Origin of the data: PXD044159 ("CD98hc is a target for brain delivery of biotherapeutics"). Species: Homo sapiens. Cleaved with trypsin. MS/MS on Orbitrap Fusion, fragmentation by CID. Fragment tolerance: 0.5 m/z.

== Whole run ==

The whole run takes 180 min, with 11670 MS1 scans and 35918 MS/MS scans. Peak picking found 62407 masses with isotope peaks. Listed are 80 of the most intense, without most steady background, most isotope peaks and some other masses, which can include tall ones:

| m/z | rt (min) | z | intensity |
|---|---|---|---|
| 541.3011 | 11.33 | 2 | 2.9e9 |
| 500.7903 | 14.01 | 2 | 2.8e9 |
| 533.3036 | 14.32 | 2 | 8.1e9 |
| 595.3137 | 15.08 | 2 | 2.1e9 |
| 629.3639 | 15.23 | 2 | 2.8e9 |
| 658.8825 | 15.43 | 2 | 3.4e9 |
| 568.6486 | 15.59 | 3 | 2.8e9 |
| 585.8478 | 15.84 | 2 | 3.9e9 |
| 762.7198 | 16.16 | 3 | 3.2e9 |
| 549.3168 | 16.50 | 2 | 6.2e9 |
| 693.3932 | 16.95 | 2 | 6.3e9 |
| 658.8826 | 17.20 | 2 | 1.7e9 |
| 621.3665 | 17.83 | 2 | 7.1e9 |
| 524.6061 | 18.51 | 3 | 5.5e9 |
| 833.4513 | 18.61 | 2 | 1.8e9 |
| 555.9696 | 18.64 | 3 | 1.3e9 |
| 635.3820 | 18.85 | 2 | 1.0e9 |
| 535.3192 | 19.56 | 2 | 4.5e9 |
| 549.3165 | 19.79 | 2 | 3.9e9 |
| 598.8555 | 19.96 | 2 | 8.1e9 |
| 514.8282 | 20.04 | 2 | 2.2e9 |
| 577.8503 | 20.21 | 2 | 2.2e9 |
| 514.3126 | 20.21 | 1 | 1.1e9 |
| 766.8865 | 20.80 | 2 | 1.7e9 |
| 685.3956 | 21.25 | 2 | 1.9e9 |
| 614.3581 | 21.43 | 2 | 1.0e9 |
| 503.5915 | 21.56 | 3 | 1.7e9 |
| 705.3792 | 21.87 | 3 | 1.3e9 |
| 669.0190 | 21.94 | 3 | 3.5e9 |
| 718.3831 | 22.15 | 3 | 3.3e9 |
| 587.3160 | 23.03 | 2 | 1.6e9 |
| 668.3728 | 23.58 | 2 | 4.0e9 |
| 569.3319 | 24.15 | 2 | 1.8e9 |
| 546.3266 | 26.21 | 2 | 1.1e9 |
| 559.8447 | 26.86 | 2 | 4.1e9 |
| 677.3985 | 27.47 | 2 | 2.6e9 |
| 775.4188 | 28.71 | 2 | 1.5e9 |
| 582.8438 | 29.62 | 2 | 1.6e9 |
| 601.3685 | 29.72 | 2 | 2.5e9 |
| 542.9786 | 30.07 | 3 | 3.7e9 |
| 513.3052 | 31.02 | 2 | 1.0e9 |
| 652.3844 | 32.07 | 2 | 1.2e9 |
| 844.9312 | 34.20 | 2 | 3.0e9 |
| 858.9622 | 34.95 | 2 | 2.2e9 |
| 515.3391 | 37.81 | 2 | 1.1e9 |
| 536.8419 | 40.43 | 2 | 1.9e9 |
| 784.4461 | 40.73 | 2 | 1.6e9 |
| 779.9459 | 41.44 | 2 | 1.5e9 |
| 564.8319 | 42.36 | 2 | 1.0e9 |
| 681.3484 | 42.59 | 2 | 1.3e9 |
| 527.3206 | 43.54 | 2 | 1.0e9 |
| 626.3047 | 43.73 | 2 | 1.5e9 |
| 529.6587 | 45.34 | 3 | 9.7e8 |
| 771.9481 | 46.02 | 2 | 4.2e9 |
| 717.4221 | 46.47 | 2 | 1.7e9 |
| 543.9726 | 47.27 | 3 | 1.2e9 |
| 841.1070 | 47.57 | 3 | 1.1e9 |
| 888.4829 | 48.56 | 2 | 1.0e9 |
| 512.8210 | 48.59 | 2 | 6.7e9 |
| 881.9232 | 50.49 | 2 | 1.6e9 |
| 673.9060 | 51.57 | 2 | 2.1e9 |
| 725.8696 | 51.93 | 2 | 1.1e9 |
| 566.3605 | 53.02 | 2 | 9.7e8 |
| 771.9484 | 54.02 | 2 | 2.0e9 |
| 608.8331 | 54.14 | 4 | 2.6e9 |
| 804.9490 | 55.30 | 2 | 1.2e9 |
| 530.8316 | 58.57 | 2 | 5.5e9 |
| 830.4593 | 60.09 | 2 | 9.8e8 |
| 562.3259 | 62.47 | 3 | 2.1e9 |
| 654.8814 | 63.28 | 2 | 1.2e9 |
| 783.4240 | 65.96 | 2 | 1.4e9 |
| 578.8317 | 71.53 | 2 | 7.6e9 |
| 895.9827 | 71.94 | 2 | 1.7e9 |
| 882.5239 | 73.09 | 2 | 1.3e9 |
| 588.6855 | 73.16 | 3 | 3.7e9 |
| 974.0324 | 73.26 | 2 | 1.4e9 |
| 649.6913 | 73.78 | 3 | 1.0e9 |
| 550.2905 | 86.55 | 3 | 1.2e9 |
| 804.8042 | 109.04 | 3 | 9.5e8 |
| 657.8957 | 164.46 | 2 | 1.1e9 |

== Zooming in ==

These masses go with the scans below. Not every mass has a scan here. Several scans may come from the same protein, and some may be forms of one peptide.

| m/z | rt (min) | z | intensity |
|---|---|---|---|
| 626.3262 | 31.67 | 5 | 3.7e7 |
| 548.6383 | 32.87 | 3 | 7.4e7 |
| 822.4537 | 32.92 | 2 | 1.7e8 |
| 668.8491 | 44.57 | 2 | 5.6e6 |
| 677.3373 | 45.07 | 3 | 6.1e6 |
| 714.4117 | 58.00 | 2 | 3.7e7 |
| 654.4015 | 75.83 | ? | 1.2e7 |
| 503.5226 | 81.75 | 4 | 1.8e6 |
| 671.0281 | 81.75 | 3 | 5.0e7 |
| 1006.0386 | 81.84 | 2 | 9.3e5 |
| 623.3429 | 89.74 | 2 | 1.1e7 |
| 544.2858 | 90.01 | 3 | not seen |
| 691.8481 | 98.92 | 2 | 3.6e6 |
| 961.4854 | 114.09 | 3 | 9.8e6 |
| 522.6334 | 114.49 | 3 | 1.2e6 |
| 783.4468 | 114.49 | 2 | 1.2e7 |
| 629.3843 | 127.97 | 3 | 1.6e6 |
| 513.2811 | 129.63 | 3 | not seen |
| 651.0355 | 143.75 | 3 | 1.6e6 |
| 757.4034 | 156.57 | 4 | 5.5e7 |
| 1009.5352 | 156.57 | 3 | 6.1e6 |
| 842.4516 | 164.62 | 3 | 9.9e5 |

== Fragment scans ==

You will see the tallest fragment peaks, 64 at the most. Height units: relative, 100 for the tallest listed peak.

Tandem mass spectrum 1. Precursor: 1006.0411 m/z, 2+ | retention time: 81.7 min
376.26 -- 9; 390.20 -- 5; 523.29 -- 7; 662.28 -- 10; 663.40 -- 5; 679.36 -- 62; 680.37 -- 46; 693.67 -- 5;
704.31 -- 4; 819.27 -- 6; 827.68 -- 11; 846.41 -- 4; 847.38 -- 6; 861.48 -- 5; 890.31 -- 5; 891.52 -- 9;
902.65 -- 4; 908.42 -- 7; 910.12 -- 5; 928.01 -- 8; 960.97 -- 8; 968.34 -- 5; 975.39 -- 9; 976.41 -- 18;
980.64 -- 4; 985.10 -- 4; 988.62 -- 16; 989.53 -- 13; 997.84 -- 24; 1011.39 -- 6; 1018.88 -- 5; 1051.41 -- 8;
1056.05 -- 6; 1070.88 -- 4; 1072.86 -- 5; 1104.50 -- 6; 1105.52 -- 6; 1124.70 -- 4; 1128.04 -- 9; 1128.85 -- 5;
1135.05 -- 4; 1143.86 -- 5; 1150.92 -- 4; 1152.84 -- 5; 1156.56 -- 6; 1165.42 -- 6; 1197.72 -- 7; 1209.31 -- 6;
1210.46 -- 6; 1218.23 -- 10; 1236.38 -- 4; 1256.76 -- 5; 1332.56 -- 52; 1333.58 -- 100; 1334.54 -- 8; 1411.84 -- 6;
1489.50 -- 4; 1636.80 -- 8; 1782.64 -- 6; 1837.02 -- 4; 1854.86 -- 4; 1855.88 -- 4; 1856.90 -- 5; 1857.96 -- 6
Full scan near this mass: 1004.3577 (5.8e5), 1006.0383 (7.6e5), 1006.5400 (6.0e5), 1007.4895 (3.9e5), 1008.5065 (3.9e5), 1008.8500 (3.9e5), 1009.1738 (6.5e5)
Suggested sequence: (+229.16)-C(+57.02)QSLQEELDFRK(+229.16) [99%]
Explained peaks: 376.26 y1 | 390.20 b1 | 662.28 y3-NH3 | 663.40 y3-NH3 iso1 | 679.36 y3 | 846.41 b5 | 975.39 b6 | 997.84 p-NH3^2 | 1104.50 b7 | 1332.56 b9

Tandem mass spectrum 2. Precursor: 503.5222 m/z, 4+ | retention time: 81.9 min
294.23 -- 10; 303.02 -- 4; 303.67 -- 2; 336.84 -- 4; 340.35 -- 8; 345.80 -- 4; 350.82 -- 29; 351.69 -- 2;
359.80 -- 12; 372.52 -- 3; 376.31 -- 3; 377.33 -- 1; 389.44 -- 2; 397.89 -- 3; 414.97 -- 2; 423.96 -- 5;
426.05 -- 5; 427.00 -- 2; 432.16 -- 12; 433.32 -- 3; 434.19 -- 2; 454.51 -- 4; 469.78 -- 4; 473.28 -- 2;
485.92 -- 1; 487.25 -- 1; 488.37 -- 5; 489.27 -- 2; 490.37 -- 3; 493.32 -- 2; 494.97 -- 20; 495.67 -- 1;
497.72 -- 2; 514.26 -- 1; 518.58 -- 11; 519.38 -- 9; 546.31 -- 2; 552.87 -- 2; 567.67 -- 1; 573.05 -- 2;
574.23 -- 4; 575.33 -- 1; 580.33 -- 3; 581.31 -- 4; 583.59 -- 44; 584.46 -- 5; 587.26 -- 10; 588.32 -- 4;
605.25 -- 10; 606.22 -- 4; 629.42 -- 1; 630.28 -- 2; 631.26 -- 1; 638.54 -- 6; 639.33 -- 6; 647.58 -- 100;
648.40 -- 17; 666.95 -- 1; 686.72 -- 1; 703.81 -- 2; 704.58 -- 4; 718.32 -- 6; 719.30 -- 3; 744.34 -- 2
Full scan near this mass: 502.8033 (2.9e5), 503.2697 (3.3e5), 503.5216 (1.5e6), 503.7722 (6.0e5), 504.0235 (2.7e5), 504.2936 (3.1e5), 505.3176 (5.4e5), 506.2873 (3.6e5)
Suggested sequence: (+229.16)-C(+57.02)QSLQEELDFRK(+229.16) [99%]
Explained peaks: 340.35 y3^2 or y6-H2O^3 | 359.80 b4^2 | 376.31 y1 | 432.16 y8^3 | 518.58 y6^2 | 583.59 y7^2 | 587.26 b3-H2O | 605.25 b3 | 606.22 b3 iso1 | 647.58 y8^2 | 718.32 b4 | 719.30 b4 iso1

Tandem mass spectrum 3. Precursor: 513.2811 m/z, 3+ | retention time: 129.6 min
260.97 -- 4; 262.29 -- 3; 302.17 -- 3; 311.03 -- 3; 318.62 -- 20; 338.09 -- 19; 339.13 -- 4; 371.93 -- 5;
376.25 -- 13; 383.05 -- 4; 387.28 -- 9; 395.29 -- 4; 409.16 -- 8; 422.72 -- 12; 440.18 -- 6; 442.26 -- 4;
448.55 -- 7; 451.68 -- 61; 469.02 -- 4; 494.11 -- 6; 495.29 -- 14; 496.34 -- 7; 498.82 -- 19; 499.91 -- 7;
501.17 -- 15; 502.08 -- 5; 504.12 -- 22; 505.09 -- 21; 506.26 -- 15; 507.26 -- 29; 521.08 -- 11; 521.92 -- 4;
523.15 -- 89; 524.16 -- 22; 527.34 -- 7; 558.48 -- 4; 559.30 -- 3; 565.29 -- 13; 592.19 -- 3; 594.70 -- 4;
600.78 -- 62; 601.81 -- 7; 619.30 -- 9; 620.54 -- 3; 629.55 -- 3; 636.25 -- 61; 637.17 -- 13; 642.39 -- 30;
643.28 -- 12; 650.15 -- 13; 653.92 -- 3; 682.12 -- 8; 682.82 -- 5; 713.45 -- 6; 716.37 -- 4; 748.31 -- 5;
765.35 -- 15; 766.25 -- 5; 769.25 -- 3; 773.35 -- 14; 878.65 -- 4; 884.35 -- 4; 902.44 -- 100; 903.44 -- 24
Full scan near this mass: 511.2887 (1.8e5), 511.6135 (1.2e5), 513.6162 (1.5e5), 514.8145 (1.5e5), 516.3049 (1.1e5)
Suggested sequence: (+229.16)-LALDMEINAYR [99%]
Explained peaks: 318.62 y5^2 | 338.09 y2 | 387.28 b5^2 | 409.16 y3 | 451.68 b6^2 | 507.26 p-H2O^3 | 523.15 y4 | 524.16 y4 iso1 | 527.34 b3 | 565.29 b8^2 | 600.78 b9^2 | 636.25 y5 | 637.17 y5 iso1 | 642.39 b4 | 643.28 b4 iso1 | 748.31 y6-NH3 | 765.35 y6 | 766.25 y6 iso1 | 773.35 b5 | 884.35 b6-H2O | 902.44 b6 | 903.44 b6 iso1

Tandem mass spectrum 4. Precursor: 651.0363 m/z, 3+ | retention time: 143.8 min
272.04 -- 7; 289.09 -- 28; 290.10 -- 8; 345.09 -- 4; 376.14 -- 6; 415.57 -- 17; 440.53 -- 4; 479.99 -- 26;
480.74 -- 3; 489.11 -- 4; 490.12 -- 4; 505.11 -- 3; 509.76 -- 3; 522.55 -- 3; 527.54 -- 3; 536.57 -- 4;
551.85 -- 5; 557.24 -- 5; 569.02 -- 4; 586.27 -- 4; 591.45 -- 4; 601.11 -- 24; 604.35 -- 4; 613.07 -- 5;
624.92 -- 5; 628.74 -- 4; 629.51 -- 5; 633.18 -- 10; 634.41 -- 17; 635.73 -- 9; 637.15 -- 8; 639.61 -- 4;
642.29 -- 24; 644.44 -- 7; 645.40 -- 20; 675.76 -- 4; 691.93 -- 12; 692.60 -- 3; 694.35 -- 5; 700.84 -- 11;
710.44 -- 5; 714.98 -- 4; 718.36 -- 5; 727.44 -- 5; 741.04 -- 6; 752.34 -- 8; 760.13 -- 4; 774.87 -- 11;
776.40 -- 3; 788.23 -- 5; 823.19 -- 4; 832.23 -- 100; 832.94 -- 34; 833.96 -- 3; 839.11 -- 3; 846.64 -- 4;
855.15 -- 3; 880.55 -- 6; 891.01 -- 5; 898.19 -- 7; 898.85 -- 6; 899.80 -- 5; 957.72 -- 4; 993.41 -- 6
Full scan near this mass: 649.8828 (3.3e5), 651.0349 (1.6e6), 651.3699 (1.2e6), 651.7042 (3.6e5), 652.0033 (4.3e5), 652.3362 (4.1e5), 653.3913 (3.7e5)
Suggested sequence: (+229.16)-K(+229.16)LEEIESLFDNR [99%]
Explained peaks: 289.09 y2 | 415.57 b3^2 | 479.99 b4^2 | 601.11 b6^2 | 645.40 p-H2O^3 | 691.93 b8-H2O^2 | 700.84 b8^2 or b2 | 774.87 b9^2 | 832.23 b10^2 | 993.41 y8

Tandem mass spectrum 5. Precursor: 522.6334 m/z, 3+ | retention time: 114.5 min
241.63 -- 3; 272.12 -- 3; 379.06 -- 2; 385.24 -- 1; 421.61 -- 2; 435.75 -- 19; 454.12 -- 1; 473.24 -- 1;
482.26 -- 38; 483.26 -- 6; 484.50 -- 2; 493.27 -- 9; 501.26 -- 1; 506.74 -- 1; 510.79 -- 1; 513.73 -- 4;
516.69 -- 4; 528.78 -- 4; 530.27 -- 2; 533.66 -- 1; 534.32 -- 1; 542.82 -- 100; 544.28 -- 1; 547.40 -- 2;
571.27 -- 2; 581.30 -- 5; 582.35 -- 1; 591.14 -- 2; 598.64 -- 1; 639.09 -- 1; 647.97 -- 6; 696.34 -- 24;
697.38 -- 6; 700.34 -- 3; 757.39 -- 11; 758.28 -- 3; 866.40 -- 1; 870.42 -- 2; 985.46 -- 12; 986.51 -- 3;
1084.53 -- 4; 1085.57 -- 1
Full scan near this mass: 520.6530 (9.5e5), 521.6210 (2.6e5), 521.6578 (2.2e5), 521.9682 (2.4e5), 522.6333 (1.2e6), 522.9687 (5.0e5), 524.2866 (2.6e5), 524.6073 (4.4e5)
Suggested sequence: (+229.16)-IGGNEGIDVPIPR [99%]
Explained peaks: 241.63 y4^2 | 272.12 y2 | 435.75 b7^2 | 482.26 y4 | 483.26 y4 iso1 | 493.27 b8^2 | 516.69 p-H2O^3 | 542.82 b9^2 | 581.30 y5 | 582.35 y5 iso1 | 647.97 b11^2 | 696.34 y6 | 697.38 y6 iso1 | 700.34 b5 | 757.39 b6 | 758.28 b6 iso1 | 870.42 b7 | 985.46 b8 | 986.51 b8 iso1 | 1084.53 b9 | 1085.57 b9 iso1

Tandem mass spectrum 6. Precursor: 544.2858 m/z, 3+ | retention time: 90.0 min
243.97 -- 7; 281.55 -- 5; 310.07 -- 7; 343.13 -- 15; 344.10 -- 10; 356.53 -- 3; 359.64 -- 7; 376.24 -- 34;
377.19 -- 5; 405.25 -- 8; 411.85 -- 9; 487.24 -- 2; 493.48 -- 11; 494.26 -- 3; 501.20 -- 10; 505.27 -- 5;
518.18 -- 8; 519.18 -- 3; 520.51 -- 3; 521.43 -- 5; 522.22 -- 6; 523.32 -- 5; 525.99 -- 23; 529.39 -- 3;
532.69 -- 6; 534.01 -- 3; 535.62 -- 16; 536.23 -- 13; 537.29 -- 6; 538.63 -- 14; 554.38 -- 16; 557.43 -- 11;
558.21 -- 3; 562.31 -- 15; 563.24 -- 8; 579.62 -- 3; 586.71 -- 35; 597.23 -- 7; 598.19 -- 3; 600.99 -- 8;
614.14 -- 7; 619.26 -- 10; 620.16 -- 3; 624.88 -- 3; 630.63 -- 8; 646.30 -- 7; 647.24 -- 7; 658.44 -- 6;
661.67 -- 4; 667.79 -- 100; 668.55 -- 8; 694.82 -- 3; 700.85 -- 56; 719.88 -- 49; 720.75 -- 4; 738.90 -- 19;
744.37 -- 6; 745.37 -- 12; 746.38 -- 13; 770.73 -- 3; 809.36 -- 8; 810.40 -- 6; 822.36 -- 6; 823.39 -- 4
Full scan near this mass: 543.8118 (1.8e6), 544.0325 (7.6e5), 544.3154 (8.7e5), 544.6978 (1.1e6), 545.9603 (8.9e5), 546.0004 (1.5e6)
Suggested sequence: (+229.16)-GFYPQYGALETR [90%]
Explained peaks: 411.85 b5^2 | 493.48 b6^2 | 501.20 y4-NH3 | 518.18 y4 or y9^2 | 538.63 p-H2O^3 | 557.43 b8^2 | 597.23 b3 | 598.19 b3 iso1 | 646.30 y6 | 719.88 b11-H2O^2 | 809.36 y7 | 822.36 b5

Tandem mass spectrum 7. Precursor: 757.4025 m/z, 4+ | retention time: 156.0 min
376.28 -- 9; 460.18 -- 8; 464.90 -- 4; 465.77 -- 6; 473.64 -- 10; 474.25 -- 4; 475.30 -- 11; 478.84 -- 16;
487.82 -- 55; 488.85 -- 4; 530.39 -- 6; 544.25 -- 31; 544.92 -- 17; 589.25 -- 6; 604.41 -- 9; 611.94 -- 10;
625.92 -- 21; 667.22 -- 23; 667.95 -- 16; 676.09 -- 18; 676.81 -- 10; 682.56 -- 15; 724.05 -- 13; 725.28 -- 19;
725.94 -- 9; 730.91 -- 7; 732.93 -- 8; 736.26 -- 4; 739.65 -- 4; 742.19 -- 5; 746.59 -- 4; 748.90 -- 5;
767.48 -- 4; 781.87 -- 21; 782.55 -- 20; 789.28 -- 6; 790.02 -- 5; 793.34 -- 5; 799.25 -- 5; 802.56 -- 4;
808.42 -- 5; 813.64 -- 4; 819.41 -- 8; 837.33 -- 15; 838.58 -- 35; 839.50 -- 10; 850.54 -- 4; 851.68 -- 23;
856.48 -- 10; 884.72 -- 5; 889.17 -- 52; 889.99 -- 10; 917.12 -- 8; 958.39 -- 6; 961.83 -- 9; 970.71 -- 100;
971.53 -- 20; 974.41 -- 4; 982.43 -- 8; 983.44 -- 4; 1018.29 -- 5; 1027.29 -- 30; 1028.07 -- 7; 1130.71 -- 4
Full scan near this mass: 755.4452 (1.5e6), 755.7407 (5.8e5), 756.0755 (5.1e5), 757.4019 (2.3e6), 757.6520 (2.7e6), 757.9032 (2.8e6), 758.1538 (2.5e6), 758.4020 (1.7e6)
Suggested sequence: (+229.16)-DDEFTHLYTLIVRPDNTYEVK(+229.16) [99%]
Explained peaks: 376.28 y1 | 460.18 b2 | 475.30 y2 | 487.82 b6^2 | 544.25 b7^2 | 589.25 b3 | 604.41 y3 | 611.94 b13^3 | 625.92 b8^2 | 676.09 y9^2 or b9^2 | 682.56 b15^3 | 724.05 b10-H2O^2 | 732.93 b10^2 | 736.26 b4 | 767.48 y4 | 781.87 y11^2 | 819.41 b5-H2O | 837.33 b5 | 838.58 y12^2 | 889.17 y13^2 | 917.12 b13^2 | 970.71 y14^2 | 974.41 b6 | 982.43 y6 | 983.44 y6 iso1 | 1027.29 y15^2 | 1130.71 b17^2

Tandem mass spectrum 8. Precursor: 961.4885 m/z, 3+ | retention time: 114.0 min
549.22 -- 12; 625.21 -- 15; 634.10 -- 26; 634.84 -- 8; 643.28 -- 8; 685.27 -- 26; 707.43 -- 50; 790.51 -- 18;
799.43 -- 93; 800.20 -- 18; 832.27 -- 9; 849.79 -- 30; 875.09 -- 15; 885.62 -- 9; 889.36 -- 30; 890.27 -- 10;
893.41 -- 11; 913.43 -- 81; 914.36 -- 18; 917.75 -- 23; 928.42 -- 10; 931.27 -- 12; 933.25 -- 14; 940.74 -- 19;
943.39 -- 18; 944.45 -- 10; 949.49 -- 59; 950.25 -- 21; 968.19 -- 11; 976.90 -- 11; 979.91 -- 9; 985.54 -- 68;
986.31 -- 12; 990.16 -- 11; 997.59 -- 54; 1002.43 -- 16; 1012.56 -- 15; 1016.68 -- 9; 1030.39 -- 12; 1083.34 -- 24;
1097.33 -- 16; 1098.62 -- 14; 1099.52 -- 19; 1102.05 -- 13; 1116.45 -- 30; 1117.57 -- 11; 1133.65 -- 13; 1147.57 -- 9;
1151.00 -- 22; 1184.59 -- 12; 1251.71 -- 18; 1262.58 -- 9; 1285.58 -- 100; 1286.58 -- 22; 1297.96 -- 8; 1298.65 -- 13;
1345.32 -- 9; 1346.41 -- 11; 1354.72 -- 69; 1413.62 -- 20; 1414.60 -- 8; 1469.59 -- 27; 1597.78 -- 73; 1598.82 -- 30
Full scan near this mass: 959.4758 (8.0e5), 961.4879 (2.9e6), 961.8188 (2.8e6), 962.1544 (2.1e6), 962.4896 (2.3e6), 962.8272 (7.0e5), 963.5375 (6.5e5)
Suggested sequence: (+229.16)-PSSPSPMPSSTPSPSLNLGNTEEAIR [90%]
Explained peaks: 685.27 b5 | 707.43 y13^2 | 790.51 y15-H2O^2 | 799.43 y15^2 | 832.27 y7 | 849.79 y16^2 | 875.09 b16-H2O^2 | 889.36 y8 | 890.27 y8 iso1 | 893.41 y17^2 | 913.43 b7 | 914.36 b7 iso1 | 985.54 y19^2 | 997.59 b18^2 | 1002.43 y9 | 1097.33 b9 | 1099.52 y21^2 or y10-NH3 | 1116.45 y10 | 1117.57 y10 iso1 | 1133.65 b21^2 | 1184.59 b10 | 1262.58 b23^2 | 1285.58 b11 | 1286.58 b11 iso1 | 1297.96 b24^2 | 1354.72 b25^2 | 1413.62 y13 | 1414.60 y13 iso1 | 1469.59 b13 | 1597.78 y15 | 1598.82 y15 iso1

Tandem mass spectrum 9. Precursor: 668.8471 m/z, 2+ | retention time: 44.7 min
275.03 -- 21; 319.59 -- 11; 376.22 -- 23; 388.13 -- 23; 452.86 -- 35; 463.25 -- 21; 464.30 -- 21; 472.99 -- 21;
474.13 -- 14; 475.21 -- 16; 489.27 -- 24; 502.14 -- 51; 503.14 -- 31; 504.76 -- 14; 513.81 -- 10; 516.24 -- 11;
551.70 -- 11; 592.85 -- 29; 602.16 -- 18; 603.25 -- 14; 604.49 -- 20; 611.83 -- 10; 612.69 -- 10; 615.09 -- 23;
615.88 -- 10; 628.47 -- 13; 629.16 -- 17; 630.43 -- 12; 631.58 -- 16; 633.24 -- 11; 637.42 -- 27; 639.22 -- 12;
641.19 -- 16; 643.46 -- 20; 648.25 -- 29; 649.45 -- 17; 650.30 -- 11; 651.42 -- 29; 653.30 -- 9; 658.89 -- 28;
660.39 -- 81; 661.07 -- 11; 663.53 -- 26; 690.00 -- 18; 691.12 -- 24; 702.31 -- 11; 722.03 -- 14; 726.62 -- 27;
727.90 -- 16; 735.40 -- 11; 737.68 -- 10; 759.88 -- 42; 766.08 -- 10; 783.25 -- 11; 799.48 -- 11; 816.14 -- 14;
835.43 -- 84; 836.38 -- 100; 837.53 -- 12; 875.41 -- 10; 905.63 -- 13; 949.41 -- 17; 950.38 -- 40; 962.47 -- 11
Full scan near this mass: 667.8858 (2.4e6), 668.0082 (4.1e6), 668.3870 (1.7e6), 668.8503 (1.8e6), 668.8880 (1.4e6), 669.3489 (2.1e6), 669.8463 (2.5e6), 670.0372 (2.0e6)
Suggested sequence: NC(+57.02)LNPQFSK(+229.16) [98%]
Explained peaks: 275.03 b2 | 376.22 y1 | 388.13 b3 | 463.25 y2 | 475.21 y6^2 | 502.14 b4 | 611.83 y8^2 | 835.43 y5 | 949.41 y6

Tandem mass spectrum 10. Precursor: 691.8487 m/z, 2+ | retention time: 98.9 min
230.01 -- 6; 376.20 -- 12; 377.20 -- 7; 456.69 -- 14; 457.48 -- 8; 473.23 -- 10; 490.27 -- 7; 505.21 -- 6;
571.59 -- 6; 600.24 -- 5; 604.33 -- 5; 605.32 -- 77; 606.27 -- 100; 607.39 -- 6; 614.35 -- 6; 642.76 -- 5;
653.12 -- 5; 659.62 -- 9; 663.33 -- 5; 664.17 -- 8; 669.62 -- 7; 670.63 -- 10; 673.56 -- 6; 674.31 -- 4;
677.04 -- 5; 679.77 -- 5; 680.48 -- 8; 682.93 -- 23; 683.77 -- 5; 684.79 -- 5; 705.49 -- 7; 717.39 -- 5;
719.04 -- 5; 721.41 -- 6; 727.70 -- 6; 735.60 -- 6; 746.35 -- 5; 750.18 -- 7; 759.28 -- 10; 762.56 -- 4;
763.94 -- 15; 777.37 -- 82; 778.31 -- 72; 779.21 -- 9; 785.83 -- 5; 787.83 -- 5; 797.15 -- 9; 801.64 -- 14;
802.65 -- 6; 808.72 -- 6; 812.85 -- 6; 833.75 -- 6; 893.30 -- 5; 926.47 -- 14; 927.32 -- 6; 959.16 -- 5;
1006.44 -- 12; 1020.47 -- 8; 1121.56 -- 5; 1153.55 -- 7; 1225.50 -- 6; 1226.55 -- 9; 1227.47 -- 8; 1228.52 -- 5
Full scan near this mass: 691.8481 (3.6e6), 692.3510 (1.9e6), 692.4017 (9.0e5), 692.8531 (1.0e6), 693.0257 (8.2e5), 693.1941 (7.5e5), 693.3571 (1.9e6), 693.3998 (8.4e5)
Suggested sequence: (+229.16)-FLDGDGWTSR [99%]
Explained peaks: 377.20 b1 | 473.23 b2-NH3 | 490.27 b2 | 605.32 b3 | 606.27 y5 | 607.39 y5 iso1 | 682.93 p-H2O^2 | 721.41 y6 | 759.28 b5-H2O | 777.37 b5 | 778.31 y7 | 779.21 y7 iso1 | 893.30 y8 | 1006.44 y9 | 1020.47 b7 | 1121.56 b8

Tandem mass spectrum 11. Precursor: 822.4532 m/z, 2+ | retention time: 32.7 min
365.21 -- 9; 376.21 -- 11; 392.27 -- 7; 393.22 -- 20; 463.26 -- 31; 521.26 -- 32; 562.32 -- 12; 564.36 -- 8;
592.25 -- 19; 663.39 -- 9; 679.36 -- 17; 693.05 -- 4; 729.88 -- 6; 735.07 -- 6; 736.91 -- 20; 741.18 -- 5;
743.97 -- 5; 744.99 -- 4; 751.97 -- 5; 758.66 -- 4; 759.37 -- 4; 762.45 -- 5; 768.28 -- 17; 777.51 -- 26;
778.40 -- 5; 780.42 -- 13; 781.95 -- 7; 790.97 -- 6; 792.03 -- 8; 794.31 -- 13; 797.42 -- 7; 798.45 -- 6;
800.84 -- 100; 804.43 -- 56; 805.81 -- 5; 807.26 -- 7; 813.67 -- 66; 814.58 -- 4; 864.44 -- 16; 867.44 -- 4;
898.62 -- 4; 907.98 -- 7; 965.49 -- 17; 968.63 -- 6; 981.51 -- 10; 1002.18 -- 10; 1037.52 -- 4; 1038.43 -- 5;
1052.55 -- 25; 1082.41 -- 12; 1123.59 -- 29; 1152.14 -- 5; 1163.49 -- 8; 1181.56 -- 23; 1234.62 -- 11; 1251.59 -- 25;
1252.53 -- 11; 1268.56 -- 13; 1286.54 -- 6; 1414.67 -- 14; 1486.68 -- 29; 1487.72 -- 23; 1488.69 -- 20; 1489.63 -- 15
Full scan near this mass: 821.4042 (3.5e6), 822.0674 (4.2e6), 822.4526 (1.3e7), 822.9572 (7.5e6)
Suggested sequence: (+229.16)-YQASTSNTVSK(+229.16) [99%]
Explained peaks: 365.21 a1 | 376.21 y1 | 393.22 b1 | 463.26 y2 | 521.26 b2 | 562.32 y3 | 564.36 a3 | 592.25 b3 | 663.39 y4 | 679.36 b4 | 759.37 y5-H2O | 762.45 b5-H2O | 777.51 y5 | 778.40 y5 iso1 | 780.42 b5 | 813.67 p-H2O^2 | 864.44 y6 | 867.44 b6 | 965.49 y7 | 981.51 b7 | 1052.55 y8 | 1082.41 b8 | 1123.59 y9 | 1163.49 b9-H2O | 1181.56 b9 | 1234.62 y10-NH3 | 1251.59 y10 or b10-NH3 | 1268.56 b10

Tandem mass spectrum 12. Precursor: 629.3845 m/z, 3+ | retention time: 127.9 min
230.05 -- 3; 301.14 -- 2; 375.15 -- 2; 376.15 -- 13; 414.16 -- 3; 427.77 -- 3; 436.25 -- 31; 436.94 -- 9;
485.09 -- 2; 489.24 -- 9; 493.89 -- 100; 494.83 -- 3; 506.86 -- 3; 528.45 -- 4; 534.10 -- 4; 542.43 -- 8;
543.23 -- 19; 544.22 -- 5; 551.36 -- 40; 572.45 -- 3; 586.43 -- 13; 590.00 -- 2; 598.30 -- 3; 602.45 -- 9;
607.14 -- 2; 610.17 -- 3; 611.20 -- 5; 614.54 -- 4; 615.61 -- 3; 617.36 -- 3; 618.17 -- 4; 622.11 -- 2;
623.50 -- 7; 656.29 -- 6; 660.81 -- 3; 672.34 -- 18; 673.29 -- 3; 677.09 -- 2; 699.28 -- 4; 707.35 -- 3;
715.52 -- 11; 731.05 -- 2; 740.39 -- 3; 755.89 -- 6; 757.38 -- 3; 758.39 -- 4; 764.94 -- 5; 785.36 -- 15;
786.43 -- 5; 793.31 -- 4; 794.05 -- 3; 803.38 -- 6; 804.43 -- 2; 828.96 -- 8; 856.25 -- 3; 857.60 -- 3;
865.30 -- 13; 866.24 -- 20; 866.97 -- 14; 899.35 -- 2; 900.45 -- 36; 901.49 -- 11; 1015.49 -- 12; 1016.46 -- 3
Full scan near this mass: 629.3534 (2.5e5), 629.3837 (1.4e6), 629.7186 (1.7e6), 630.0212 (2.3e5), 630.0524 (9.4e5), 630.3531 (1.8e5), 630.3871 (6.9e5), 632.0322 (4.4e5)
Suggested sequence: (+229.16)-ALELEN(+0.98)DRLLLK(+229.16) [99%]
Explained peaks: 301.14 b1 | 376.15 y1 | 414.16 b2 | 436.25 y5^2 | 489.24 y2 | 493.89 y6^2 | 542.43 y7-H2O^2 | 543.23 b3 | 544.22 b3 iso1 | 551.36 y7^2 | 586.43 b8^2 | 602.45 y3 | 656.29 b4 | 672.34 y9^2 | 699.28 b10^2 | 715.52 y4 | 755.89 b11^2 | 785.36 b5 | 786.43 b5 iso1 | 900.45 b6 | 901.49 b6 iso1 | 1015.49 b7 | 1016.46 b7 iso1

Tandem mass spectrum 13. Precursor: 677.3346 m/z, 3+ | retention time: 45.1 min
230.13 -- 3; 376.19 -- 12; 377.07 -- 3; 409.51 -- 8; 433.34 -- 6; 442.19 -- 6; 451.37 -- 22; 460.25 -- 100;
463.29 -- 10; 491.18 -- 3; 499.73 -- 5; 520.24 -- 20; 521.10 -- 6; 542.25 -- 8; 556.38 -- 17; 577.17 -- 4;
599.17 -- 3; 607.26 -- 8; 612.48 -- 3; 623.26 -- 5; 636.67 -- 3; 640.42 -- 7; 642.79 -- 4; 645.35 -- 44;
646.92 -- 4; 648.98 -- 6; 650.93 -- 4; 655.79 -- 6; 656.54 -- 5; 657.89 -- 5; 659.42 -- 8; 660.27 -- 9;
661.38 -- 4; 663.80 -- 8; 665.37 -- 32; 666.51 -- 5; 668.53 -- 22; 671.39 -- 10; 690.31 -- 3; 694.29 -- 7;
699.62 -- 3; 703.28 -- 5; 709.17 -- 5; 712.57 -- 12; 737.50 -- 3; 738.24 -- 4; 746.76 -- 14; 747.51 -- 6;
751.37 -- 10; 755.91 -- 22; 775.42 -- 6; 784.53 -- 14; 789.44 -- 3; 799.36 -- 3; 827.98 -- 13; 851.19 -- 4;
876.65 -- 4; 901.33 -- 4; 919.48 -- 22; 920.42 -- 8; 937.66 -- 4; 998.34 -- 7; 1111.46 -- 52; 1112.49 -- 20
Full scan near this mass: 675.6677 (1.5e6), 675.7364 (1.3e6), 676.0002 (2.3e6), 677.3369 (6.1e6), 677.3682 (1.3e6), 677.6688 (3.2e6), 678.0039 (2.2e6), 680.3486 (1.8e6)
Suggested sequence: LAHAC(+57.02)GSDWIPAGSSGSK(+229.16) [90%]
Explained peaks: 376.19 y1 | 377.07 y1 iso1 | 460.25 y8^2 | 463.29 y2 | 499.73 b9^2 | 520.24 y3 | 521.10 y3 iso1 | 556.38 b10^2 | 607.26 y4 | 640.42 b12^2 | 660.27 b13-H2O^2 or b13-NH3^2 | 668.53 b13^2 | 671.39 p-H2O^3 | 694.29 y5 | 712.57 b14^2 | 746.76 b15-H2O^2 | 751.37 y6 | 755.91 b15^2 | 784.53 b16^2 | 827.98 b17^2 | 919.48 y8 | 920.42 y8 iso1 | 998.34 b9 | 1111.46 b10 | 1112.49 b10 iso1

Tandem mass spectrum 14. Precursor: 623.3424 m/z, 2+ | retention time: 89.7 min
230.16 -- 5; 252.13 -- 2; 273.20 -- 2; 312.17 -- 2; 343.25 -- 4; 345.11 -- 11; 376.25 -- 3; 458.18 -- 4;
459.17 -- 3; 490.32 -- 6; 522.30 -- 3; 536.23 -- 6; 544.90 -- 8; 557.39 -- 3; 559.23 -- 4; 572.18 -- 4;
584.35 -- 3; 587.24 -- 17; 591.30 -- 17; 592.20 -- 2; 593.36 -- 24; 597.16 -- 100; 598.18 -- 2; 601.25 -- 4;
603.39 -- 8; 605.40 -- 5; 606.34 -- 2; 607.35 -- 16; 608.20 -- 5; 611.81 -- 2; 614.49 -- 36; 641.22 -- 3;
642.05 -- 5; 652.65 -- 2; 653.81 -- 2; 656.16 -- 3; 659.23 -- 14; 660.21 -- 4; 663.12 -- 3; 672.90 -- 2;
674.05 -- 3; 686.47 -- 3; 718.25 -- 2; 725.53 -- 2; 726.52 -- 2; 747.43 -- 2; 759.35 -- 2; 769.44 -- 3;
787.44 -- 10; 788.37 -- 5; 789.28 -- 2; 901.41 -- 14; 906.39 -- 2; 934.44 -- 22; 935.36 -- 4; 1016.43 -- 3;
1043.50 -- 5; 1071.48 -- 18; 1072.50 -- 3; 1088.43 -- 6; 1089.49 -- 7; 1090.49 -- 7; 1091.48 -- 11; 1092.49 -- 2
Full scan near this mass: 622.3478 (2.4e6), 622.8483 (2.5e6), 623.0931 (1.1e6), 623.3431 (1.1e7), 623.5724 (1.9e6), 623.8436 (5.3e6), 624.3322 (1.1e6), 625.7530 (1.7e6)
Suggested sequence: (+229.16)-DLESLFHR [99%]
Explained peaks: 312.17 y2 | 345.11 b1 | 458.18 b2 | 459.17 y3 | 559.23 a3 | 572.18 y4 | 587.24 b3 | 614.49 p-H2O^2 | 641.22 y5-H2O | 659.23 y5 | 660.21 y5 iso1 | 769.44 b5-H2O | 787.44 b5 | 901.41 y7 | 934.44 b6 | 935.36 b6 iso1 | 1043.50 a7 | 1071.48 b7 | 1072.50 b7 iso1

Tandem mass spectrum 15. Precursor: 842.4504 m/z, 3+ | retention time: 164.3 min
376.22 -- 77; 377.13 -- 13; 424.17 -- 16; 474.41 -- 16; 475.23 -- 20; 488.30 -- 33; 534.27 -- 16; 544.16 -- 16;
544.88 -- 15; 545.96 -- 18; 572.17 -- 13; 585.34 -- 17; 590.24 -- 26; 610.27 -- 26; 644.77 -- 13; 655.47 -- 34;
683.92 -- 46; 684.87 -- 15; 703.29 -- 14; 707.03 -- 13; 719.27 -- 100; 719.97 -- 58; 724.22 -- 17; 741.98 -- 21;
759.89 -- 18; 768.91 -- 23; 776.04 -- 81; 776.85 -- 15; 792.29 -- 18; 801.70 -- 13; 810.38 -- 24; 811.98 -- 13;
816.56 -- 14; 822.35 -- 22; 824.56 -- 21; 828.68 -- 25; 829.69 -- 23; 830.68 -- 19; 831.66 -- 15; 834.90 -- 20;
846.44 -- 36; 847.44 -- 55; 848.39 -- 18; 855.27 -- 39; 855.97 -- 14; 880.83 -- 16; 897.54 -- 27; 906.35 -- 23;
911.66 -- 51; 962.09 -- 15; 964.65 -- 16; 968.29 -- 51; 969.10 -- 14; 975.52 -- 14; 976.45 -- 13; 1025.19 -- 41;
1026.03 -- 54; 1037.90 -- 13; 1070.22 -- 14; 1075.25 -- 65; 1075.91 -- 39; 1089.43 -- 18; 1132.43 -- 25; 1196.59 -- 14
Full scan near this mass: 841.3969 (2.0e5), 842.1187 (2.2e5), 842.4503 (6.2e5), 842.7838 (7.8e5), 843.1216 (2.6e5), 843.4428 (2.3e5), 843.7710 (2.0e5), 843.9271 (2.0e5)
Suggested sequence: (+229.16)-DVM(+15.99)QQQLAEYQELLDVK(+229.16) at M+1 [85%]
Explained peaks: 376.22 y1 | 377.13 y1 iso1 | 475.23 y2 | 590.24 y3 | 644.77 b9^2 | 703.29 y4 | 719.27 b4 or y10^2 | 816.56 y5 | 847.44 b5 | 848.39 b5 iso1 | 855.27 b12^2 | 911.66 b13^2 | 968.29 b14^2 | 975.52 b6 | 1075.25 b16^2

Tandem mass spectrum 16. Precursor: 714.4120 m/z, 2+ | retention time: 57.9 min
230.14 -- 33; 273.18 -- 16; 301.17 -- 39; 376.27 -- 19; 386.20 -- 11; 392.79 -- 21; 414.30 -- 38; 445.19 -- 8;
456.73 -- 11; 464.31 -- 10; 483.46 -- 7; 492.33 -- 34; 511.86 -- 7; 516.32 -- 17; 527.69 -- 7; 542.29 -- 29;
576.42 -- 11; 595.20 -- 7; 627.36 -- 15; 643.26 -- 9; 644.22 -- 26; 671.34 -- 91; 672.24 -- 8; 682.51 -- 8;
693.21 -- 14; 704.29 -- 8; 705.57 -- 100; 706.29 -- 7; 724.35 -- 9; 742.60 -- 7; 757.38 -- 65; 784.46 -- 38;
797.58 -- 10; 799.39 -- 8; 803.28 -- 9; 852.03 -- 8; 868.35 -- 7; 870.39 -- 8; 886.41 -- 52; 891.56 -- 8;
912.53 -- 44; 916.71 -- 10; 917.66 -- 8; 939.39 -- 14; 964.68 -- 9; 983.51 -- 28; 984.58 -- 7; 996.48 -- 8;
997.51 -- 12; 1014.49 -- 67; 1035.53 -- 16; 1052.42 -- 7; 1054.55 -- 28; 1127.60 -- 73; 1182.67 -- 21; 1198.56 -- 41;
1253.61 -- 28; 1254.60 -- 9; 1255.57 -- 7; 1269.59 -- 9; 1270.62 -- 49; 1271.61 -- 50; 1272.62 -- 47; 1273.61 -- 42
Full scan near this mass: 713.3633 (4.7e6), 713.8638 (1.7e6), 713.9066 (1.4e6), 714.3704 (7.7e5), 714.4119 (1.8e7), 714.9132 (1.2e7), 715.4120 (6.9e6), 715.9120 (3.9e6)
Suggested sequence: (+229.16)-ALQELQAAQAR [99%]
Explained peaks: 273.18 a1 | 301.17 b1 | 386.20 a2 | 414.30 b2 | 445.19 y4 | 516.32 y5 | 542.29 b3 | 643.26 a4 | 644.22 y6 | 671.34 b4 | 672.24 b4 iso1 | 705.57 p-H2O^2 | 757.38 y7 | 784.46 b5 | 868.35 y8-H2O | 886.41 y8 | 912.53 b6 | 983.51 b7 | 984.58 b7 iso1 | 996.48 y9-H2O | 997.51 y9-NH3 | 1014.49 y9 | 1054.55 b8 | 1127.60 y10 | 1182.67 b9 | 1253.61 b10 | 1254.60 b10 iso1

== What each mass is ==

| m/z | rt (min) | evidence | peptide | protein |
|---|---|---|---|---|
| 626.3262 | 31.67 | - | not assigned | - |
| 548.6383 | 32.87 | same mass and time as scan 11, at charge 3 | (+229.16)-YQASTSNTVSK(+229.16) | CAVIN2 |
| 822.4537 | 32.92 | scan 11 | (+229.16)-YQASTSNTVSK(+229.16) | CAVIN2 |
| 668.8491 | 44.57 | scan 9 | NC(+57.02)LNPQFSK(+229.16) | CPNE3 |
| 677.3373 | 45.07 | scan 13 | LAHAC(+57.02)GSDWIPAGSSGSK(+229.16) | NCDN |
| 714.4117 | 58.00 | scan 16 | (+229.16)-ALQELQAAQAR | KANK2 |
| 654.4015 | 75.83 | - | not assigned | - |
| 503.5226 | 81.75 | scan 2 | (+229.16)-C(+57.02)QSLQEELDFRK(+229.16) | LMNB2 |
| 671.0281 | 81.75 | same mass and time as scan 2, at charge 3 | (+229.16)-C(+57.02)QSLQEELDFRK(+229.16) | LMNB2 |
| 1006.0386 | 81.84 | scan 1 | (+229.16)-C(+57.02)QSLQEELDFRK(+229.16) | LMNB2 |
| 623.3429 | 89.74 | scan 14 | (+229.16)-DLESLFHR | LMNB2 |
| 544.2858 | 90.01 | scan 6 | (+229.16)-GFYPQYGALETR | KANK2 |
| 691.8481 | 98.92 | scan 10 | (+229.16)-FLDGDGWTSR | CALR |
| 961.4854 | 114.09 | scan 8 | (+229.16)-PSSPSPMPSSTPSPSLNLGNTEEAIR | CAVIN2 |
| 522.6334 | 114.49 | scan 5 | (+229.16)-IGGNEGIDVPIPR | FUBP1 |
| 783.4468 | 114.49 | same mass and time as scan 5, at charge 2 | (+229.16)-IGGNEGIDVPIPR | FUBP1 |
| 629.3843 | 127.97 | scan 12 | (+229.16)-ALELEN(+0.98)DRLLLK(+229.16) | LMNB2 |
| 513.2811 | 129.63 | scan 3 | (+229.16)-LALDMEINAYR | LMNB2 |
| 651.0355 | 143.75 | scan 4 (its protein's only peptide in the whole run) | (+229.16)-K(+229.16)LEEIESLFDNR | SLC2A13 (rests on one peptide) |
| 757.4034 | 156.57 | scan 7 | (+229.16)-DDEFTHLYTLIVRPDNTYEVK(+229.16) | CALR |
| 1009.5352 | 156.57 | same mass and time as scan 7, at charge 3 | (+229.16)-DDEFTHLYTLIVRPDNTYEVK(+229.16) | CALR |
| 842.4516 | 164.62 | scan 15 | (+229.16)-DVM(+15.99)QQQLAEYQELLDVK(+229.16) at M+1 | LMNB2 |

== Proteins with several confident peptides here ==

- Scans 1, 2, 3, 12, 14 and 15: 5 peptides of Lamin-B2 (LMNB2, Q03252). These scans cover residues 66-77, 151-158, 212-223 and 365-392 of its 620 residues.
- Scans 6 and 16: 2 peptides of KN motif and ankyrin repeat domain-containing protein 2 (KANK2, Q63ZY3). These scans cover residues 106-117 and 299-309 of its 851 residues.
- Scans 7 and 10: 2 peptides of Calreticulin (CALR, P27797). These scans cover residues 27-36 and 165-185 of its 417 residues.
- Scans 8 and 11: 2 peptides of Caveolae-associated protein 2 (CAVIN2, O95810). These scans cover residues 23-48 and 103-113 of its 425 residues.